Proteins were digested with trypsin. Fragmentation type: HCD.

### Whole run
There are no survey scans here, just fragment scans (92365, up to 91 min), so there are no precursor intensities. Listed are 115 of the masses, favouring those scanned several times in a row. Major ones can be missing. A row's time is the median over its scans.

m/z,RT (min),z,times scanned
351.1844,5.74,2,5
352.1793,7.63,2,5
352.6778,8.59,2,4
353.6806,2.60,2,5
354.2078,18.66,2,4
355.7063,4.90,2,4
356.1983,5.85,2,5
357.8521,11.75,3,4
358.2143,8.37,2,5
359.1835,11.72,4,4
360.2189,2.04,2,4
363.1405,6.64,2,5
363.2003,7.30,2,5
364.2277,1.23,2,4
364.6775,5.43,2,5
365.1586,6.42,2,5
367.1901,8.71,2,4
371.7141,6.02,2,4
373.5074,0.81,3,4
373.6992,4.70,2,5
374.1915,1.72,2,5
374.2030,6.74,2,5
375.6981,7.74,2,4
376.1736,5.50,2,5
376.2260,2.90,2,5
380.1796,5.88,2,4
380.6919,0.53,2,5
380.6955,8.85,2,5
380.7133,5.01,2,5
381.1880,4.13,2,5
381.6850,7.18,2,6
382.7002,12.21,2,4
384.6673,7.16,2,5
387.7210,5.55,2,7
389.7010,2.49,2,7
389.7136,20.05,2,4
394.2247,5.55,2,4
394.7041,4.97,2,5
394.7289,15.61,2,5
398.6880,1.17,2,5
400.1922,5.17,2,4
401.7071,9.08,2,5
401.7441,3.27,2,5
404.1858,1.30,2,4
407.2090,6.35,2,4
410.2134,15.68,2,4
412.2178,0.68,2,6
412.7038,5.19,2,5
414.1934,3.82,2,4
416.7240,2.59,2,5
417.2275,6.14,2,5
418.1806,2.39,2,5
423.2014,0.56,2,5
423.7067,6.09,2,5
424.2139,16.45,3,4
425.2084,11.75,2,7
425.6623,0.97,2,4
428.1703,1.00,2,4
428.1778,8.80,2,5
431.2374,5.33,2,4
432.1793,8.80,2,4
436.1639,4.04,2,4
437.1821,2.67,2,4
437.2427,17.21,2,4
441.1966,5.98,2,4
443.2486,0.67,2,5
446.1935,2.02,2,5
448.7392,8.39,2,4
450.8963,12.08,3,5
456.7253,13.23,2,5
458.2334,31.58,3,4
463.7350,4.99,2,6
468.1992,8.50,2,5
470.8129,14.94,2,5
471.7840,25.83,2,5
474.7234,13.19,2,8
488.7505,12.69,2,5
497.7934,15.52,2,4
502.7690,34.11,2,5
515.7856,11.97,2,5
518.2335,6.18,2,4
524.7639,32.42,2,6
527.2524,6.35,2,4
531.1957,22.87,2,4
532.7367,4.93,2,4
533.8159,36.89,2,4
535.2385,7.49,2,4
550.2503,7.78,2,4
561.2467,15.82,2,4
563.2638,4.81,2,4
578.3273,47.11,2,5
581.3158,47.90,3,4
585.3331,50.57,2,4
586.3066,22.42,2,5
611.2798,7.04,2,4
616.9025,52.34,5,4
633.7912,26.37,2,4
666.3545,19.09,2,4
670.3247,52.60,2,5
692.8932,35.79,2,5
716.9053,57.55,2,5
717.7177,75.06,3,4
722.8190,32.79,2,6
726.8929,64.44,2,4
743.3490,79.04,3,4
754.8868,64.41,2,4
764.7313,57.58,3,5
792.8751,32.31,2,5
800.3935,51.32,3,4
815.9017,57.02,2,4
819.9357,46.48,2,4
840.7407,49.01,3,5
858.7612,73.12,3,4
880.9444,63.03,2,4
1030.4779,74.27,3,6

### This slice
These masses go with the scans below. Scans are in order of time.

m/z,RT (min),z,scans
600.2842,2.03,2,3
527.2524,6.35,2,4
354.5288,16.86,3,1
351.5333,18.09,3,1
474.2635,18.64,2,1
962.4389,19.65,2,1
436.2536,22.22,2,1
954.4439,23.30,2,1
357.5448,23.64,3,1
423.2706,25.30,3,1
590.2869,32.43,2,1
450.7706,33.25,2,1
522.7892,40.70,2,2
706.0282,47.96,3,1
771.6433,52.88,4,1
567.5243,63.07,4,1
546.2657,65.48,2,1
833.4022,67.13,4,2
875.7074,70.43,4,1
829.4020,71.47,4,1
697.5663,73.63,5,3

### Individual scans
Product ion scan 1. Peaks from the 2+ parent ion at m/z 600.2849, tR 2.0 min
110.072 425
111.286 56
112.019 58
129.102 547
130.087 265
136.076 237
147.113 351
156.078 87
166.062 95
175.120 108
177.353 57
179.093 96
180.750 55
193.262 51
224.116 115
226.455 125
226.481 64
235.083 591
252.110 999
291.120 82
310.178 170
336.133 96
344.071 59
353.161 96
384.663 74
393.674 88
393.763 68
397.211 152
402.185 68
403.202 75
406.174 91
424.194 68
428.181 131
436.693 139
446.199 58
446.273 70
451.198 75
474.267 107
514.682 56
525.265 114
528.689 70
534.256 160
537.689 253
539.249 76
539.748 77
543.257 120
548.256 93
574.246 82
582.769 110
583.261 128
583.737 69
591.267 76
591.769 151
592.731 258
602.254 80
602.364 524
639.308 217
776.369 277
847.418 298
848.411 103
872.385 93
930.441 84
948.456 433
Explained peaks: immonium H at 110.072, y1-H2O at 129.102, y1-NH3 at 130.087, immonium Y at 136.076, y1 at 147.113, a2 at 224.116, b2-NH3 at 235.083, b2 at 252.110, y2 at 310.178, b3-NH3 at 336.133, b3 at 353.161, b7-NH3^2+ at 393.674, y3 at 397.211, b7^2+ at 402.185, b4 at 424.194, b8-H2O^2+ at 436.693, y4 at 525.265, y9-H2O^2+ at 534.256, y9^2+ at 543.257, precursor-H2O^2+ at 591.267, precursor-NH3^2+ at 591.769, y5 at 639.308, y6 at 776.369, y7 at 847.418, b8-H2O at 872.385, y8-H2O at 930.441, y8 at 948.456
Peptide candidates:
* NHTAHNQSYK 90%

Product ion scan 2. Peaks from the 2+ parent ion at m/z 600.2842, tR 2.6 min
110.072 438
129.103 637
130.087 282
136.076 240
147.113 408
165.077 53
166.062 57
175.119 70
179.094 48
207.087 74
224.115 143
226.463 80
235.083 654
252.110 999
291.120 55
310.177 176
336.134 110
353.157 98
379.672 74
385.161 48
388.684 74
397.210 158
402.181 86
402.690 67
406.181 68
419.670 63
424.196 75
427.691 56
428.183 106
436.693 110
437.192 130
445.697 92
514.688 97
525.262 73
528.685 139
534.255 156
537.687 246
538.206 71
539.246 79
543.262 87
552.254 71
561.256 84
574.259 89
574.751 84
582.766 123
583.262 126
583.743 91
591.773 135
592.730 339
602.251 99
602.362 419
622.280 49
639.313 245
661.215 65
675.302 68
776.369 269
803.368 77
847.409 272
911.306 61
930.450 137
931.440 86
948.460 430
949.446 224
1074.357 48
The same precursor as scan 1. Recurring here: scan 1's y1, y2, y3, y5, y6, y7, y8 and y9^2+.
Explained peaks: immonium H at 110.072, y1-H2O at 129.103, y1-NH3 at 130.087, immonium Y at 136.076, y1 at 147.113, a2 at 224.115, b2-NH3 at 235.083, b2 at 252.110, y2 at 310.177, b3-NH3 at 336.134, b3 at 353.157, y6^2+ at 388.684, y3 at 397.210, b7^2+ at 402.181, b4-H2O at 406.181, b4 at 424.196, b8-H2O^2+ at 436.693, b8^2+ at 445.697, y9-H2O^2+ at 534.255, y9^2+ at 543.262, b5 at 561.256, precursor-NH3^2+ at 591.773, y5-NH3 at 622.280, y5 at 639.313, b6 at 675.302, y6 at 776.369, y7 at 847.409, y8-H2O at 930.450, y8-NH3 at 931.440, y8 at 948.460
Peptide candidates:
* NHTAHNQSYK 99%

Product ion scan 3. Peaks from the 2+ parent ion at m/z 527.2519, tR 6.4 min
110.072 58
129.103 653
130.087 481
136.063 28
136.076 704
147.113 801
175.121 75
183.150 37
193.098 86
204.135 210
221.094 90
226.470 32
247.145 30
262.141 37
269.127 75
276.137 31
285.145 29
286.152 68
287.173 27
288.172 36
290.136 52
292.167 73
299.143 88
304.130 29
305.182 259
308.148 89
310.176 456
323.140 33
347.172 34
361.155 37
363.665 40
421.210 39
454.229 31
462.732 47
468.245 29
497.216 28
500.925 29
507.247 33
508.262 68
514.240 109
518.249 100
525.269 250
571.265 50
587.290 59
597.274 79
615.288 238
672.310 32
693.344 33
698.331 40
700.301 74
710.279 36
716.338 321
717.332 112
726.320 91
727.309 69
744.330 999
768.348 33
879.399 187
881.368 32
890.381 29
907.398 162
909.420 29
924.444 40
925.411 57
Explained peaks: y1-H2O at 129.103, y1-NH3 at 130.087, immonium Y at 136.076, y1 at 147.113, b2-NH3 at 269.127, b2 at 286.152, y2-H2O at 292.167, b5-H2O^2+ at 299.143, b5^2+ at 308.148, y2 at 310.176, b6-H2O^2+ at 363.665, y3-H2O at 421.210, y7^2+ at 462.732, b4-NH3 at 497.216, b4 at 514.240, precursor-H2O^2+ at 518.249, a5 at 587.290, b5-H2O at 597.274, b5 at 615.288, a6 at 716.338, b6-H2O at 726.320, b6-NH3 at 727.309, b6 at 744.330, y6 at 768.348, a7 at 879.399, b7-NH3 at 890.381, b7 at 907.398, y7 at 924.444
Peptide candidates:
* ERNNTEYK 99%

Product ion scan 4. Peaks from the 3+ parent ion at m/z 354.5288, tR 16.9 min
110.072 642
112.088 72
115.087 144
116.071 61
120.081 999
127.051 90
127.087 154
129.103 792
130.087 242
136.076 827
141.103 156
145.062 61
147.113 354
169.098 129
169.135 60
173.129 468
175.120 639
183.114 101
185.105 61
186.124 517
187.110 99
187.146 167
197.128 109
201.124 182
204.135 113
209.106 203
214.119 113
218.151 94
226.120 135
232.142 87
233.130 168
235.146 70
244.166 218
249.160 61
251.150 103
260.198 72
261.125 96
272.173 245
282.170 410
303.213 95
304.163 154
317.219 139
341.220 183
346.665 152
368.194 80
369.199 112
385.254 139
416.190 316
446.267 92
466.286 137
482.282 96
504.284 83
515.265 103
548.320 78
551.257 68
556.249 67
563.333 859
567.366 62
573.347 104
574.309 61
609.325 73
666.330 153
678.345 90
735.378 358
Explained peaks: immonium R-NH3 at 112.088, immonium Y at 136.076, y1 at 175.120, y4^2+ at 282.170, y2 at 303.213, y6^2+ at 368.194, y3 at 466.286, y4 at 563.333, y6 at 735.378
Peptide candidates:
* INVGDPYKR 99%

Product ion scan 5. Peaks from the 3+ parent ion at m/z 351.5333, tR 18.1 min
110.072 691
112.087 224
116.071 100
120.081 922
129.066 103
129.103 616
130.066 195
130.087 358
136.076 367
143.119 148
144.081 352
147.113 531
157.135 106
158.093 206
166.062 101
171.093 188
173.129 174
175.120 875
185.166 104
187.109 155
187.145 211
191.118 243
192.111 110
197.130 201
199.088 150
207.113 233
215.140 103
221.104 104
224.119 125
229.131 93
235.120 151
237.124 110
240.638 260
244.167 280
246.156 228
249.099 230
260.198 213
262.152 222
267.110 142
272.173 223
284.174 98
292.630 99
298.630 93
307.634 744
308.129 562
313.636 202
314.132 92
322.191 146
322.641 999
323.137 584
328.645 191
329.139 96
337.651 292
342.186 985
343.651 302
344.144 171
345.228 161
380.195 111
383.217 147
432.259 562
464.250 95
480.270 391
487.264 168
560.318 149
Explained peaks: immonium H at 110.072, immonium R-NH3 at 112.087, y1-NH3 at 158.093, y1 at 175.120, a2 at 215.140, y2 at 262.152, b3 at 380.195, y5 at 560.318
Peptide candidates:
* LEHINALSR 70%
* THAPITSVAR 10%

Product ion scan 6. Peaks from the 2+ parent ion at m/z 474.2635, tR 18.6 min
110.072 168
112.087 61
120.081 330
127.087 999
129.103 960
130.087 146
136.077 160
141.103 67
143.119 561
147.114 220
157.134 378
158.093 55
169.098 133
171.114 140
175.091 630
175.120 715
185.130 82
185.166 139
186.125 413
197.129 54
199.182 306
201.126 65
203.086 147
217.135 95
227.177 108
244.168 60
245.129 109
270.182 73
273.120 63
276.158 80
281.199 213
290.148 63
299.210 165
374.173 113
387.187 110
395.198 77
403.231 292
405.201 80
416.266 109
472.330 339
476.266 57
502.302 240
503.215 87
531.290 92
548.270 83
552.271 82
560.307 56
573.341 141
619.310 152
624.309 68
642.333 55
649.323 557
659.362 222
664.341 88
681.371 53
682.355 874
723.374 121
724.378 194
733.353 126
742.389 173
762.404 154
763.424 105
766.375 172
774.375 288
Explained peaks: immonium F at 120.081, y1-H2O at 129.103, y1-NH3 at 130.087, y1 at 147.114, b2-NH3 at 169.098, b2 at 186.125, y2 at 276.158, b3-H2O at 281.199, b3 at 299.210, int PFE at 374.173, y3-H2O at 387.187, y3 at 405.201, int PFEE at 503.215, y4 at 552.271, y5 at 649.323, y6 at 762.404
Peptide candidates:
* GKLPFEEK 95%

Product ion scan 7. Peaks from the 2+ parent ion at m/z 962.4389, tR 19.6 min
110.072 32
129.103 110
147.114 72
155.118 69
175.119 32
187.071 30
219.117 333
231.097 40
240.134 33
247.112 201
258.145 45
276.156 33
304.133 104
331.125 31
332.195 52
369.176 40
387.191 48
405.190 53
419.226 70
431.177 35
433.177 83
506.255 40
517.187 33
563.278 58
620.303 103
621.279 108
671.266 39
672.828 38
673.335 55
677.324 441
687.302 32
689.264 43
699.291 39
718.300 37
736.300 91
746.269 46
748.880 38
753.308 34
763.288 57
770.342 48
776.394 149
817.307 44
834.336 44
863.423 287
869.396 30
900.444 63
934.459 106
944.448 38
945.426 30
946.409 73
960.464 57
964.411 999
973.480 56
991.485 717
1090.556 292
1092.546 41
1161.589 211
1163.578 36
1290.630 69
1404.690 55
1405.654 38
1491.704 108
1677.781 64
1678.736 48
Explained peaks: y1-H2O at 129.103, y1 at 147.114, int GE at 187.071, a2 at 219.117, b3-CH4SO at 240.134, b2 at 247.112, y2-NH3 at 258.145, b3 at 304.133, int ESN at 331.125, y3 at 332.195, b4-CH4SO at 369.176, y4 at 419.226, b4 at 433.177, y5 at 506.255, y6 at 563.278, y7 at 620.303, y8 at 677.324, b7-NH3 at 746.269, b7 at 763.288, y9 at 776.394, b8-NH3 at 817.307, b8 at 834.336, y10 at 863.423, y11 at 934.459, y12-H2O at 973.480, y12 at 991.485, y13 at 1090.556, y14 at 1161.589, y15 at 1290.630, y16 at 1404.690, y17 at 1491.704, y19 at 1677.781
Peptide candidates:
* M[Oxidation]VGESNEAVGASVGGGSSGQK 99%

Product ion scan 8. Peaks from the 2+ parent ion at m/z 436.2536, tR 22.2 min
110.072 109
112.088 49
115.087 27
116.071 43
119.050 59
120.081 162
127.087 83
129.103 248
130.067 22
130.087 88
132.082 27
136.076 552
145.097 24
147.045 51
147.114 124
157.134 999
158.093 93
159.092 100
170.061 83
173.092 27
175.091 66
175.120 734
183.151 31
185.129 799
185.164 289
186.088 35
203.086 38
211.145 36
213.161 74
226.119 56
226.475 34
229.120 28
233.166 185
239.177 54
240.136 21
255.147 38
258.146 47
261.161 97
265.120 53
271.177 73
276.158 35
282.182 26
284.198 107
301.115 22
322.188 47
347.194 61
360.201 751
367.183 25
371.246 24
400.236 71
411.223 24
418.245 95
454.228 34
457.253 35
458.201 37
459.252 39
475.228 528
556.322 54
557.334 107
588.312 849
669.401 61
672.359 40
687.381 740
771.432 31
Explained peaks: immonium R-NH3 at 112.088, a2 at 157.134, y1-NH3 at 158.093, y1 at 175.120, b2 at 185.129, int LV-CO at 185.164, int GQ at 186.088, int LV at 213.161, int ID at 229.120, b3 at 284.198, int DGQ at 301.115, y3 at 360.201, y4-NH3 at 458.201, y4 at 475.228, y5 at 588.312, y6 at 687.381
Peptide candidates:
* ALVIDGQR 95%

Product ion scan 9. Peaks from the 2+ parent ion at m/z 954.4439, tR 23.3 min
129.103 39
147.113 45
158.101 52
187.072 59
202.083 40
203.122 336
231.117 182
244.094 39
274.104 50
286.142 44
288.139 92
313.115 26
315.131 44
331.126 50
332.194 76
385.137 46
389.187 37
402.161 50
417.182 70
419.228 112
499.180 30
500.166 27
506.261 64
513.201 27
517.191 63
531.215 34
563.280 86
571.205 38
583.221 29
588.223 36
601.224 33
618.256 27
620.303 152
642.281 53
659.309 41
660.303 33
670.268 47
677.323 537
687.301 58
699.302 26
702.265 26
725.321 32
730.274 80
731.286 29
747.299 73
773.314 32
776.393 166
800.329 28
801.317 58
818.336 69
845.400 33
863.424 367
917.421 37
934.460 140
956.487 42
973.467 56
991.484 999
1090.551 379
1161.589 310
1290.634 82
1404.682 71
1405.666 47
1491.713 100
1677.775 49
Against scan 7, the neutral mass is about 15.99 Da lighter. The peaks in common include scan 7's y11, y12, y13, y14, y15, y16, y17 and y19. Shifted by that mass: that scan's b2 to 231.117, b3 to 288.139, b4 to 417.182, b7 to 747.299, b8 to 818.336.
Explained peaks: y1-H2O at 129.103, y1 at 147.113, int GE at 187.072, int SN at 202.083, a2 at 203.122, b2 at 231.117, int NE at 244.094, int GES at 274.104, int VGE at 286.142, b3 at 288.139, int ESN-H2O at 313.115, int NEA at 315.131, int ESN at 331.126, y3 at 332.194, a4 at 389.187, int SNEA at 402.161, b4 at 417.182, y4 at 419.228, y5 at 506.261, y6 at 563.280, b6-NH3 at 601.224, b6 at 618.256, y7 at 620.303, y8-H2O at 659.309, y8-NH3 at 660.303, y8 at 677.323, b7-NH3 at 730.274, b7 at 747.299, y9 at 776.393, b8-H2O at 800.329, b8-NH3 at 801.317, b8 at 818.336, y10 at 863.424, y11 at 934.460, y12-H2O at 973.467, y12 at 991.484, y13 at 1090.551, y14 at 1161.589, y15 at 1290.634, y16 at 1404.682, y17 at 1491.713, y19 at 1677.775
Peptide candidates:
* MVGESNEAVGASVGGGSSGQK 99%

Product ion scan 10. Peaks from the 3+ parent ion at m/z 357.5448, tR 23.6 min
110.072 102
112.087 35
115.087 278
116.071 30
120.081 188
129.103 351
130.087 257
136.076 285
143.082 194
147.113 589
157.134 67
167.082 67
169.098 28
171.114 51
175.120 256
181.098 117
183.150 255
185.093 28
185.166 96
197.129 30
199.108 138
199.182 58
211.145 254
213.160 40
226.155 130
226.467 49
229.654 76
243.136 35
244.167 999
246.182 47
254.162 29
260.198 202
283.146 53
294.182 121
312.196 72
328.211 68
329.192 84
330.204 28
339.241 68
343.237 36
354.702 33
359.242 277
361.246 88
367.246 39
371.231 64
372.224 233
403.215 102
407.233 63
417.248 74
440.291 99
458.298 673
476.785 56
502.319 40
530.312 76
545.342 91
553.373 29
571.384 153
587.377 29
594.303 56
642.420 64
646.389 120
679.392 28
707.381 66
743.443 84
Explained peaks: immonium R-NH3 at 112.087, y1 at 175.120, a2 at 185.166, b2 at 213.160, y6^2+ at 372.224, b4-H2O at 407.233, y3 at 417.248, y4 at 545.342, y5 at 646.389, y6 at 743.443
Peptide candidates:
* LVDPTKIER 90%

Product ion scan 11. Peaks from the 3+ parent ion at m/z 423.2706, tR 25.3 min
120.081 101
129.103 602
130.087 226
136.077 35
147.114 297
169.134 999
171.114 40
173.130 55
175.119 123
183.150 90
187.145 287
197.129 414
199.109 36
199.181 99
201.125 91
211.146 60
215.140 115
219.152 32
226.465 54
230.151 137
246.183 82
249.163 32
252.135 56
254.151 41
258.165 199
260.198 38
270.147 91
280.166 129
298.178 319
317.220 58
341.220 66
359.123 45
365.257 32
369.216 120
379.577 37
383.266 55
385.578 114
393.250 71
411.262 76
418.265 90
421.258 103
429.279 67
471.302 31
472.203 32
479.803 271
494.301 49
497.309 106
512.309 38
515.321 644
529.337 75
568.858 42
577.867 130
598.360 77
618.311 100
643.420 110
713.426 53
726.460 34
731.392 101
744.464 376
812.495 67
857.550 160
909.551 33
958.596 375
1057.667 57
Explained peaks: y1-H2O at 129.103, y1-NH3 at 130.087, y1 at 147.114, int PV-CO at 169.134, int AV at 171.114, a2 at 183.150, int TI-CO at 187.145, int PV at 197.129, int PT at 199.109, y4-NH3^2+ at 201.125, b2 at 211.146, int TI at 215.140, int TK at 230.151, y2 at 246.183, int PTA-H2O at 252.135, y5^2+ at 258.165, int PTA at 270.147, int PVT-H2O at 280.166, int PVT at 298.178, y3 at 317.220, int PTAV at 369.216, a4 at 383.266, y11^3+ at 385.578, b4-H2O at 393.250, b4 at 411.262, y4 at 418.265, y8^2+ at 429.279, y9^2+ at 479.803, y5-H2O at 497.309, int PVTIT at 512.309, y5 at 515.321, y10^2+ at 529.337, y11-H2O^2+ at 568.858, y11^2+ at 577.867, y6 at 643.420, y7-H2O at 726.460, y7 at 744.464, y8 at 857.550, y9 at 958.596, y10 at 1057.667
Peptide candidates:
* IPVTITKPTAVK 99%

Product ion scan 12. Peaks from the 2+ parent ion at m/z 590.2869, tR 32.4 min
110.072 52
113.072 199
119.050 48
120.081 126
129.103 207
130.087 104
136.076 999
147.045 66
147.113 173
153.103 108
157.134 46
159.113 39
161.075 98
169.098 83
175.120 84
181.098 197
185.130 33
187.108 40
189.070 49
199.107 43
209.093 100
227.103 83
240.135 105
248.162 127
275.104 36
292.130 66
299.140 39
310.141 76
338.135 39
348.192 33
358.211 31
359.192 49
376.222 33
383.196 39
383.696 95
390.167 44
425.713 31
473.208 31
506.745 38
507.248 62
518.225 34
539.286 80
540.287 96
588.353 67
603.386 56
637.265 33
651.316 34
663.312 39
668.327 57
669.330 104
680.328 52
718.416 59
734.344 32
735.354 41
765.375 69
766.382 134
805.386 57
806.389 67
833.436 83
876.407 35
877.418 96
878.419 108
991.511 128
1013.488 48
Explained peaks: a2 at 161.075, y1 at 175.120, b2 at 189.070, y5 at 603.386, y6 at 718.416, y7 at 833.436, y9 at 991.511
Peptide candidates:
* GMGTDDTTLIR 90%

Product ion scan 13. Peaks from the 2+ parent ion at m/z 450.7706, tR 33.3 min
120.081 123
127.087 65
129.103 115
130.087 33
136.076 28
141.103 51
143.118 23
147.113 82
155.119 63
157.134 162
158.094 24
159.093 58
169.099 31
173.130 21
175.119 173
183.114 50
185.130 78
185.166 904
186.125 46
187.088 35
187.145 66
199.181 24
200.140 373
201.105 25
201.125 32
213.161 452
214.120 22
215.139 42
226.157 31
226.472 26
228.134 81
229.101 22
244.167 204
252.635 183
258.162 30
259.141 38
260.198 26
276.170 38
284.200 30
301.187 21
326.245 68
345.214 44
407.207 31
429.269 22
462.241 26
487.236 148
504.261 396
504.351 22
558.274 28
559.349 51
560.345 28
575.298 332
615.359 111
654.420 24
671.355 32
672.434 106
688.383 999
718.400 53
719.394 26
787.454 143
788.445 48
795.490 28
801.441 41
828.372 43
Explained peaks: int AP-CO at 141.103, int LA-CO at 157.134, y1-NH3 at 158.094, int AP at 169.099, y1 at 175.119, int LA at 185.130, a2 at 185.166, int PM-CO at 201.105, b2 at 213.161, int PM at 229.101, y4^2+ at 252.635, y2-NH3 at 259.141, y2 at 276.170, int VLA at 284.200, b3 at 326.245, y3 at 407.207, y4-NH3 at 487.236, y4 at 504.261, y5-NH3 at 558.274, y5 at 575.298, y6-NH3 at 671.355, y6 at 688.383, y7 at 787.454
Peptide candidates:
* IVLAPMTR 99%

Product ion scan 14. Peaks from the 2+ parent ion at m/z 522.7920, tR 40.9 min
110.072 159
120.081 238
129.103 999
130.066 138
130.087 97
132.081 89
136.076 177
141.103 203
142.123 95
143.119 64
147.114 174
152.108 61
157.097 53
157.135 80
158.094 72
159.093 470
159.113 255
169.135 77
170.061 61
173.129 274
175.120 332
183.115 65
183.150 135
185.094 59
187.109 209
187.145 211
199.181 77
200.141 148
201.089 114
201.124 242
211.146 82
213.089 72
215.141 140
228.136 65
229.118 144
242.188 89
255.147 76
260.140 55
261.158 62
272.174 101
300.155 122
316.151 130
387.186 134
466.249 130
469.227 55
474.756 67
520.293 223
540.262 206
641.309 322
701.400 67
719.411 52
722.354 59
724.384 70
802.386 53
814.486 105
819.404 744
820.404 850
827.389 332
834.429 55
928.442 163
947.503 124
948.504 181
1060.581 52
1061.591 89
Explained peaks: y1-H2O at 129.103, y1-NH3 at 130.087, y1 at 147.114, a2 at 183.150, b2 at 211.146, y2 at 261.158, y8^2+ at 466.249, y6-H2O at 701.400, y6 at 719.411, y7 at 834.429
Peptide candidates:
* IPDMTIINK 60%
* IPDMTLINK 25%
Likely co-fragmented peptide: LTWTAMYR, 2+, precursor 521.26. Ions: y1 at 175.120, b2 at 215.141, y3 at 469.227, y4 at 540.262, y5 at 641.309, y6 at 827.389, y7 at 928.442

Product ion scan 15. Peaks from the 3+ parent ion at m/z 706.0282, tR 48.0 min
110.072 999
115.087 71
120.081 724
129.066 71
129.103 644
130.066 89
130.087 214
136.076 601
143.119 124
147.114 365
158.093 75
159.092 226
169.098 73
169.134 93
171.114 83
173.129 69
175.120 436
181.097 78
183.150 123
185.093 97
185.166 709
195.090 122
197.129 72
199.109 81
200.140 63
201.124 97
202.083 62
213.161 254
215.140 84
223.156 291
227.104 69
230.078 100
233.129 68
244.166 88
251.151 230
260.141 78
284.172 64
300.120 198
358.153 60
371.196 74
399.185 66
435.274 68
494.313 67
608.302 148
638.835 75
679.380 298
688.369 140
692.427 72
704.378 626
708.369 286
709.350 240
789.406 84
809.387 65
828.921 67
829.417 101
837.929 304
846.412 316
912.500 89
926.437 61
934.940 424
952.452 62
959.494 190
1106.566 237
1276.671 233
Explained peaks: immonium H at 110.072, immonium F at 120.081, int GL-CO at 143.119, y1-NH3 at 158.093, int GL at 171.114, y1 at 175.120, int PS at 185.093, a2 at 185.166, int ND-CO at 202.083, b2 at 213.161, int LH-CO at 223.156, int ND at 230.078, int LH at 251.151, int DPS at 300.120, y6 at 608.302, y12^2+ at 638.835, y13^2+ at 688.369, b13^2+ at 704.378, y7 at 709.350, y15^2+ at 789.406, y16-H2O^2+ at 828.921, y16-NH3^2+ at 829.417, y16^2+ at 837.929, y8 at 846.412, y9 at 959.494, y10 at 1106.566, y12 at 1276.671
Peptide candidates:
* IVNDPSDVGLFLHTSGTTSR 99%

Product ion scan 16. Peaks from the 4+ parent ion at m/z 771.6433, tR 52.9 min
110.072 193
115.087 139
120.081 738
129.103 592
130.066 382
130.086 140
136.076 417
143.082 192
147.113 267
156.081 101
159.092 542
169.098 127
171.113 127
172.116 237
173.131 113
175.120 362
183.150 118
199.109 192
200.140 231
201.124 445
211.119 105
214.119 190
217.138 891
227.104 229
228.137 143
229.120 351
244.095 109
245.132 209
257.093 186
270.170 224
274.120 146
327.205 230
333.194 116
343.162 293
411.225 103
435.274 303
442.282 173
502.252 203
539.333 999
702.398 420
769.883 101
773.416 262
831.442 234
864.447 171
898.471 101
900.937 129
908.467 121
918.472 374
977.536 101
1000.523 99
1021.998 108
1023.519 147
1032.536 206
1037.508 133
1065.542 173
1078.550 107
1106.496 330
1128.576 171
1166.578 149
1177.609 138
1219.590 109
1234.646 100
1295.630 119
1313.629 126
Explained peaks: immonium F at 120.081, immonium Y at 136.076, y1 at 175.120, int GDA at 244.095, y5^2+ at 270.170, int PTK at 327.205, y4 at 442.282, y5 at 539.333, y6 at 702.398, y7 at 831.442, y24^3+ at 908.467, y8 at 918.472, y18-H2O^2+ at 1023.519, y18^2+ at 1032.536, y9 at 1065.542, y11 at 1295.630
Peptide candidates:
* NGDAGMVKMIPTKPM[Oxidation]VVETFSEYPPLGR via the M+3 peak 65%
* N[Deamidated]GDAGMVKMIPTKPM[Oxidation]VVETFSEYPPLGR via the M+2 peak 10%

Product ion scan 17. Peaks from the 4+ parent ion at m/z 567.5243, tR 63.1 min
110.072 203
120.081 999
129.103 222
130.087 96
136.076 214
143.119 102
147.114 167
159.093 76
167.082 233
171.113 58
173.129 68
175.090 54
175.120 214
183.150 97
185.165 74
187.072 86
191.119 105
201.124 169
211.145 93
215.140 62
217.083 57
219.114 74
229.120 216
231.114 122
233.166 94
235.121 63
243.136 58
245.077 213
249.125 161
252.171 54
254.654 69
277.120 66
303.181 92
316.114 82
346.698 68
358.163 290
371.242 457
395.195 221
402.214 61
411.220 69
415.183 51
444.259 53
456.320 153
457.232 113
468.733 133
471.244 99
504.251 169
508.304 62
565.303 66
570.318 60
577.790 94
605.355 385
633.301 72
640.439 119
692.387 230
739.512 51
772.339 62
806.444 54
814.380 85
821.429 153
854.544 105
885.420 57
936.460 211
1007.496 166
Explained peaks: immonium H at 110.072, immonium F at 120.081, int AV-CO at 143.119, int AV at 171.113, y1 at 175.120, int DA at 187.072, int FA-CO at 191.119, a2 at 201.124, int EL-CO at 215.140, int ES at 217.083, int FA at 219.114, b2 at 229.120, int PH at 235.121, int EL at 243.136, int DE at 245.077, int EF-CO at 249.125, y4^2+ at 254.654, int EF at 277.120, y5^2+ at 303.181, int EDA at 316.114, y6^2+ at 346.698, b3 at 358.163, y3 at 371.242, y7-H2O^2+ at 402.214, y7^2+ at 411.220, int VEDA at 415.183, int DELV at 457.232, y8^2+ at 468.733, b4 at 471.244, y9^2+ at 504.251, y4 at 508.304, b5 at 570.318, y10^2+ at 577.790, y5 at 605.355, y11-H2O^2+ at 633.301, y6 at 692.387, b7 at 814.380, y7 at 821.429, b8 at 885.420, y8 at 936.460, y9 at 1007.496
Peptide candidates:
* IDELVEDAVEFADESPHPVR 99%

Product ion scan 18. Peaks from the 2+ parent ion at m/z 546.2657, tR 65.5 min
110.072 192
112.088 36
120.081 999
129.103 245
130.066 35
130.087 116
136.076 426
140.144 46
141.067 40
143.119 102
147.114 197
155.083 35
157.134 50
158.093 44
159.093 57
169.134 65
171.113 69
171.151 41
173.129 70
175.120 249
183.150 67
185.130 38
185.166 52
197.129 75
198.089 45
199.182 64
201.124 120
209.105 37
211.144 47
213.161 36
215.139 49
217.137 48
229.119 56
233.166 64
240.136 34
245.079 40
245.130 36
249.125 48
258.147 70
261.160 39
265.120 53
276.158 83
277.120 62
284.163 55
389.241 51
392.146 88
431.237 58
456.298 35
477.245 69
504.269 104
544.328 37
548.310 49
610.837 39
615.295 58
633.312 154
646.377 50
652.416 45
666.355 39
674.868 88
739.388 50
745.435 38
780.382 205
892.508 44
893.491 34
Explained peaks: immonium F at 120.081, y1-H2O at 129.103, y1-NH3 at 130.087, y1 at 147.114, y2-H2O at 258.147, y2 at 276.158, a3 at 284.163, y3 at 389.241, int FED at 392.146, y4 at 504.269, y5-H2O at 615.295, y5 at 633.312, y6 at 780.382
Peptide candidates:
* [Gln->pyro-Glu]-QSIFEDIEK 99%

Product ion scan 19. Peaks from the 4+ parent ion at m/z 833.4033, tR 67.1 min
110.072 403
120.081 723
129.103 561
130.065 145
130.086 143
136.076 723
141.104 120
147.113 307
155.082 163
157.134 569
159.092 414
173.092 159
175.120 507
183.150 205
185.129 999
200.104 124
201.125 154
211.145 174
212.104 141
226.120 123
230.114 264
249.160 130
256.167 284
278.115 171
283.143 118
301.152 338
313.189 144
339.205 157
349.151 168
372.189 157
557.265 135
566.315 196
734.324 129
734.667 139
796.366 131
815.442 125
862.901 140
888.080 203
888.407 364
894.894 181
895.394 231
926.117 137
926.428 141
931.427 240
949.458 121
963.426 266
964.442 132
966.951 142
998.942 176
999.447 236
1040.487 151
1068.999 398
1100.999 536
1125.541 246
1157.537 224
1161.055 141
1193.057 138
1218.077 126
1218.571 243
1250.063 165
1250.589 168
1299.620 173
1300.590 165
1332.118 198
Explained peaks: immonium H at 110.072, immonium F at 120.081, immonium Y at 136.076, int AT-H2O at 155.082, a2 at 157.134, int AT at 173.092, y1 at 175.120, b2 at 185.129, int QA at 200.104, int TQ-H2O at 212.104, int TQ at 230.114, b3 at 256.167, int YN at 278.115, int ATQ-H2O at 283.143, int ATQ at 301.152, int QAL at 313.189, b4-H2O at 339.205, int YNA at 349.151, int AATQ at 372.189, y8^2+ at 557.265, y4 at 566.315, y18^3+ at 734.324, b8-NH3 at 815.442, y14-CH4SO^2+ at 862.901, y22^3+ at 888.080, y22^3+ isotope at 888.407, y14^2+ at 894.894, y14^2+ isotope at 895.394, y15-CH4SO^2+ at 931.427, y24^3+ at 949.458, y15^2+ at 963.426, y16-CH4SO^2+ at 966.951, y16^2+ at 998.942, y16^2+ isotope at 999.447, y18^2+ at 1100.999, y19-CH4SO^2+ at 1125.541, y19^2+ at 1157.537, y20-CH4SO^2+ at 1161.055, y20^2+ at 1193.057, y21-CH4SO^2+ at 1218.077, y21-CH4SO^2+ isotope at 1218.571, y21^2+ at 1250.063
Peptide candidates:
* LAATQALYNALGFAHANFNNDM[Oxidation]ERDFIMR 90%
* LAATQALYNALGFAHANFNNDMERDFIM[Oxidation]R 10%

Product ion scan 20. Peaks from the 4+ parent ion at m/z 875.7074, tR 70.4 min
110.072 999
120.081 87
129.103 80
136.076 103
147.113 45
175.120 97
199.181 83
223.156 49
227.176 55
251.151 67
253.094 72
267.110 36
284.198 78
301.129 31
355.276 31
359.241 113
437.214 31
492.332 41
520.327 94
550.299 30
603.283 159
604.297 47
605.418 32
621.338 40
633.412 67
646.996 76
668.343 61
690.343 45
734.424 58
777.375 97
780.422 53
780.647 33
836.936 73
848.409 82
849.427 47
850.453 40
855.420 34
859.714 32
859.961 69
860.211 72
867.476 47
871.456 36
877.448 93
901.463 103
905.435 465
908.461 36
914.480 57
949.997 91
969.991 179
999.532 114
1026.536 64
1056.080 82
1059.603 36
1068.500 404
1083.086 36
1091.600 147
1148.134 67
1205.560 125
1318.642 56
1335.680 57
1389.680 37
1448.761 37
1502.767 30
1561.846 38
Explained peaks: immonium H at 110.072, immonium Y at 136.076, y1 at 175.120, a2 at 199.181, int HI-CO at 223.156, b2 at 227.176, int HI at 251.151, int HE at 267.110, b3 at 284.198, int HY at 301.129, y3 at 359.241, int HEAV at 437.214, a5 at 492.332, b5 at 520.327, y11^2+ at 603.283, a6 at 605.418, b6 at 633.412, y18^3+ at 646.996, b13^2+ at 668.343, y6 at 690.343, y7 at 777.375, y16^2+ at 836.936, y8 at 848.409, precursor-CH4SO^4+ at 859.714, precursor-CH4SO^4+ isotope at 859.961, precursor-CH4SO^4+ 2nd isotope at 860.211, b8 at 867.476, precursor-NH3^4+ at 871.456, y17^2+ at 901.463, y9 at 905.435, b17^2+ at 914.480, b18^2+ at 949.997, y18^2+ at 969.991, b19^2+ at 999.532, y19^2+ at 1026.536, b20^2+ at 1056.080, y10 at 1068.500, b21^2+ at 1091.600, b22^2+ at 1148.134, y11 at 1205.560, y12 at 1318.642, b13 at 1335.680, y13 at 1389.680, b14 at 1448.761, y14 at 1502.767, b15 at 1561.846
Peptide candidates:
* ILGVHIM[Oxidation]SPNAGELIHEAVLALHYGASSEDIAR 99%

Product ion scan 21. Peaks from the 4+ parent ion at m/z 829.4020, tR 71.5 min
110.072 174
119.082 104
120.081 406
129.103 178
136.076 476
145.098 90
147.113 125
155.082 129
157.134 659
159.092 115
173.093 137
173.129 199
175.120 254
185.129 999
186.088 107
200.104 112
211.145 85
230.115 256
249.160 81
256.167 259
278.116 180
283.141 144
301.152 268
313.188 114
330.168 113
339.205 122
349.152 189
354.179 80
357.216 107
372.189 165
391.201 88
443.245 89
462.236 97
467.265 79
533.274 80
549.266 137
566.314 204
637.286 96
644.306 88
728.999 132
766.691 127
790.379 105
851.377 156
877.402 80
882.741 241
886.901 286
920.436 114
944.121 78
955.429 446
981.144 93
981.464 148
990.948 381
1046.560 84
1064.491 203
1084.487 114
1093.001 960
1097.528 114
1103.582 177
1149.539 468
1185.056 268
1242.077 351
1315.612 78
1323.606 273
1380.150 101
Against scan 19, this peptide measures about 16.01 Da lighter. Shared peaks include scan 19's b2, b3, y1 and y4. Shifted by that mass, divided by the ion's charge: scan 19's y8^2+ to 549.266, y14^2+ to 886.901, y15^2+ to 955.429, y16^2+ to 990.948, y18^2+ to 1093.001.
Explained peaks: immonium H at 110.072, immonium F at 120.081, immonium Y at 136.076, int AT-CO at 145.098, int AT-H2O at 155.082, a2 at 157.134, int AT at 173.093, y1 at 175.120, b2 at 185.129, int NA at 186.088, int QA at 200.104, int TQ at 230.115, b3 at 256.167, int YN at 278.116, int ATQ-H2O at 283.141, int ATQ at 301.152, int QAL at 313.188, b4-H2O at 339.205, int YNA at 349.152, b4 at 357.216, int AATQ at 372.189, int LYN at 391.201, int ALYN at 462.236, b5-H2O at 467.265, y8^2+ at 549.266, y4 at 566.314, y15^3+ at 637.286, y18^3+ at 728.999, y19^3+ at 766.691, y20^3+ at 790.379, y13^2+ at 851.377, y22^3+ at 882.741, y14^2+ at 886.901, y23^3+ at 920.436, y24^3+ at 944.121, y15^2+ at 955.429, y16^2+ at 990.948, y17^2+ at 1064.491, y18-NH3^2+ at 1084.487, y18^2+ at 1093.001, y8 at 1097.528, y19^2+ at 1149.539, y20^2+ at 1185.056, y21^2+ at 1242.077, y22^2+ at 1323.606, y23^2+ at 1380.150
Peptide candidates:
* LAATQALYNALGFAHANFNNDMERDFIMR 99%

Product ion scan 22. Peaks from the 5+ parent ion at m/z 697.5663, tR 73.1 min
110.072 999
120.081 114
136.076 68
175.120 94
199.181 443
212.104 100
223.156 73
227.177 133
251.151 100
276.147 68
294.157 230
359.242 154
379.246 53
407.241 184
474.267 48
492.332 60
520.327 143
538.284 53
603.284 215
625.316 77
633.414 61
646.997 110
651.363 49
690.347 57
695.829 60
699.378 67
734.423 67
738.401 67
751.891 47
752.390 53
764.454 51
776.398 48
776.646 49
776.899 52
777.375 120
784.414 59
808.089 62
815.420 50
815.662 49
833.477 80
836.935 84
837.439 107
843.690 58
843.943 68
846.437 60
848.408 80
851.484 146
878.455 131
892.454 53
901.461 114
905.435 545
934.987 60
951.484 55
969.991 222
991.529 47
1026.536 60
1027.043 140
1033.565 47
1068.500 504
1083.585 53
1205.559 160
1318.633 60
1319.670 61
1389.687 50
Against scan 20, the neutral mass is about 16.01 Da lighter. Shared peaks include that scan's y11^2+, y12, y13, y16^2+, y17^2+, y18^2+, y18^3+ and y19^2+. Shifted by that mass, divided by the ion's charge: scan 20's b8 to 851.484, b13 to 1319.670, b19^2+ to 991.529, b21^2+ to 1083.585.
Explained peaks: immonium H at 110.072, immonium Y at 136.076, y1 at 175.120, a2 at 199.181, int PN at 212.104, int HI-CO at 223.156, b2 at 227.177, int HI at 251.151, int GVH at 294.157, y3 at 359.242, int LGVH at 407.241, y4 at 474.267, a5 at 492.332, b5 at 520.327, y11^2+ at 603.284, b6 at 633.414, y18^3+ at 646.997, y6 at 690.347, y14^2+ at 751.891, y14^2+ isotope at 752.390, b7 at 764.454, y7 at 777.375, y22^3+ at 784.414, y23^3+ at 808.089, b8-H2O at 833.477, y16^2+ at 836.935, y16^2+ isotope at 837.439, y8 at 848.408, b8 at 851.484, y25^3+ at 878.455, y17-H2O^2+ at 892.454, y17^2+ at 901.461, y9 at 905.435, y18^2+ at 969.991, b19^2+ at 991.529, y19^2+ at 1026.536, y19^2+ isotope at 1027.043, y10 at 1068.500, b21^2+ at 1083.585, y11 at 1205.559, y12 at 1318.633, b13 at 1319.670, y13 at 1389.687
Peptide candidates:
* ILGVHIMSPNAGELIHEAVLALHYGASSEDIAR 99%

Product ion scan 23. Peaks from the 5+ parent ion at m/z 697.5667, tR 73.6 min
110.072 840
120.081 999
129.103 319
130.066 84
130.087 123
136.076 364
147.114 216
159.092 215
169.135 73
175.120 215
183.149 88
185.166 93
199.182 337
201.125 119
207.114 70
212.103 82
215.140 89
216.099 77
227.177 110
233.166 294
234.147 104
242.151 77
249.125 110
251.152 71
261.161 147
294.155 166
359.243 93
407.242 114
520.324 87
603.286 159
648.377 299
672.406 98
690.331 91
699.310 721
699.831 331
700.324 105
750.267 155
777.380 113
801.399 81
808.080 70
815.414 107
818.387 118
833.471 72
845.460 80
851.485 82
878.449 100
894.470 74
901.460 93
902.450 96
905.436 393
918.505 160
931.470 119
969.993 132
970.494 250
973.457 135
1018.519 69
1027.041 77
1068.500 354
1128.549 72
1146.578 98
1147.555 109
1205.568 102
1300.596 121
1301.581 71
The same precursor as scan 22. The peaks in common include that scan's y9, y10, y11, y11^2+, y17^2+, y18^2+, y23^3+ and y25^3+.
Explained peaks: immonium H at 110.072, immonium Y at 136.076, y1 at 175.120, a2 at 199.182, int GAS at 216.099, b2 at 227.177, y3 at 359.243, int LGVH at 407.242, b5 at 520.324, y11^2+ at 603.286, y7 at 777.380, y23^3+ at 808.080, b8-H2O at 833.471, b8 at 851.485, y25^3+ at 878.449, y17^2+ at 901.460, y9 at 905.436, y18^2+ at 969.993, y18^2+ isotope at 970.494, y10 at 1068.500, y11 at 1205.568
Peptide candidates:
* ILGVHIMSPNAGELIHEAVLALHYGASSEDIAR 90%

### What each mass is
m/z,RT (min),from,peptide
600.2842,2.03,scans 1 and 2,NHTAHNQSYK
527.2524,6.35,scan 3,ERNNTEYK
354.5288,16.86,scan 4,INVGDPYKR
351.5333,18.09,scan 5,LEHINALSR (uncertain)
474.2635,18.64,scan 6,GKLPFEEK
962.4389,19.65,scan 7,M[Oxidation]VGESNEAVGASVGGGSSGQK
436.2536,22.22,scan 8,ALVIDGQR
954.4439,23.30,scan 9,MVGESNEAVGASVGGGSSGQK
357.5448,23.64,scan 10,LVDPTKIER
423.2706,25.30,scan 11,IPVTITKPTAVK
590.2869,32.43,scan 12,GMGTDDTTLIR
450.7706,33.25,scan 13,IVLAPMTR
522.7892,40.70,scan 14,IPDMTIINK (I or L uncertain)
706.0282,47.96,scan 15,IVNDPSDVGLFLHTSGTTSR
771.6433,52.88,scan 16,NGDAGMVKMIPTKPM[Oxidation]VVETFSEYPPLGR via the M+3 peak (uncertain)
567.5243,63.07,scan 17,IDELVEDAVEFADESPHPVR
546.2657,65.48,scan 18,[Gln->pyro-Glu]-QSIFEDIEK
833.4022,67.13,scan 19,LAATQALYNALGFAHANFNNDM[Oxidation]ERDFIMR (site uncertain)
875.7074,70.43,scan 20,ILGVHIM[Oxidation]SPNAGELIHEAVLALHYGASSEDIAR
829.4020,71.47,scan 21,LAATQALYNALGFAHANFNNDMERDFIMR
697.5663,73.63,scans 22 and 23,ILGVHIMSPNAGELIHEAVLALHYGASSEDIAR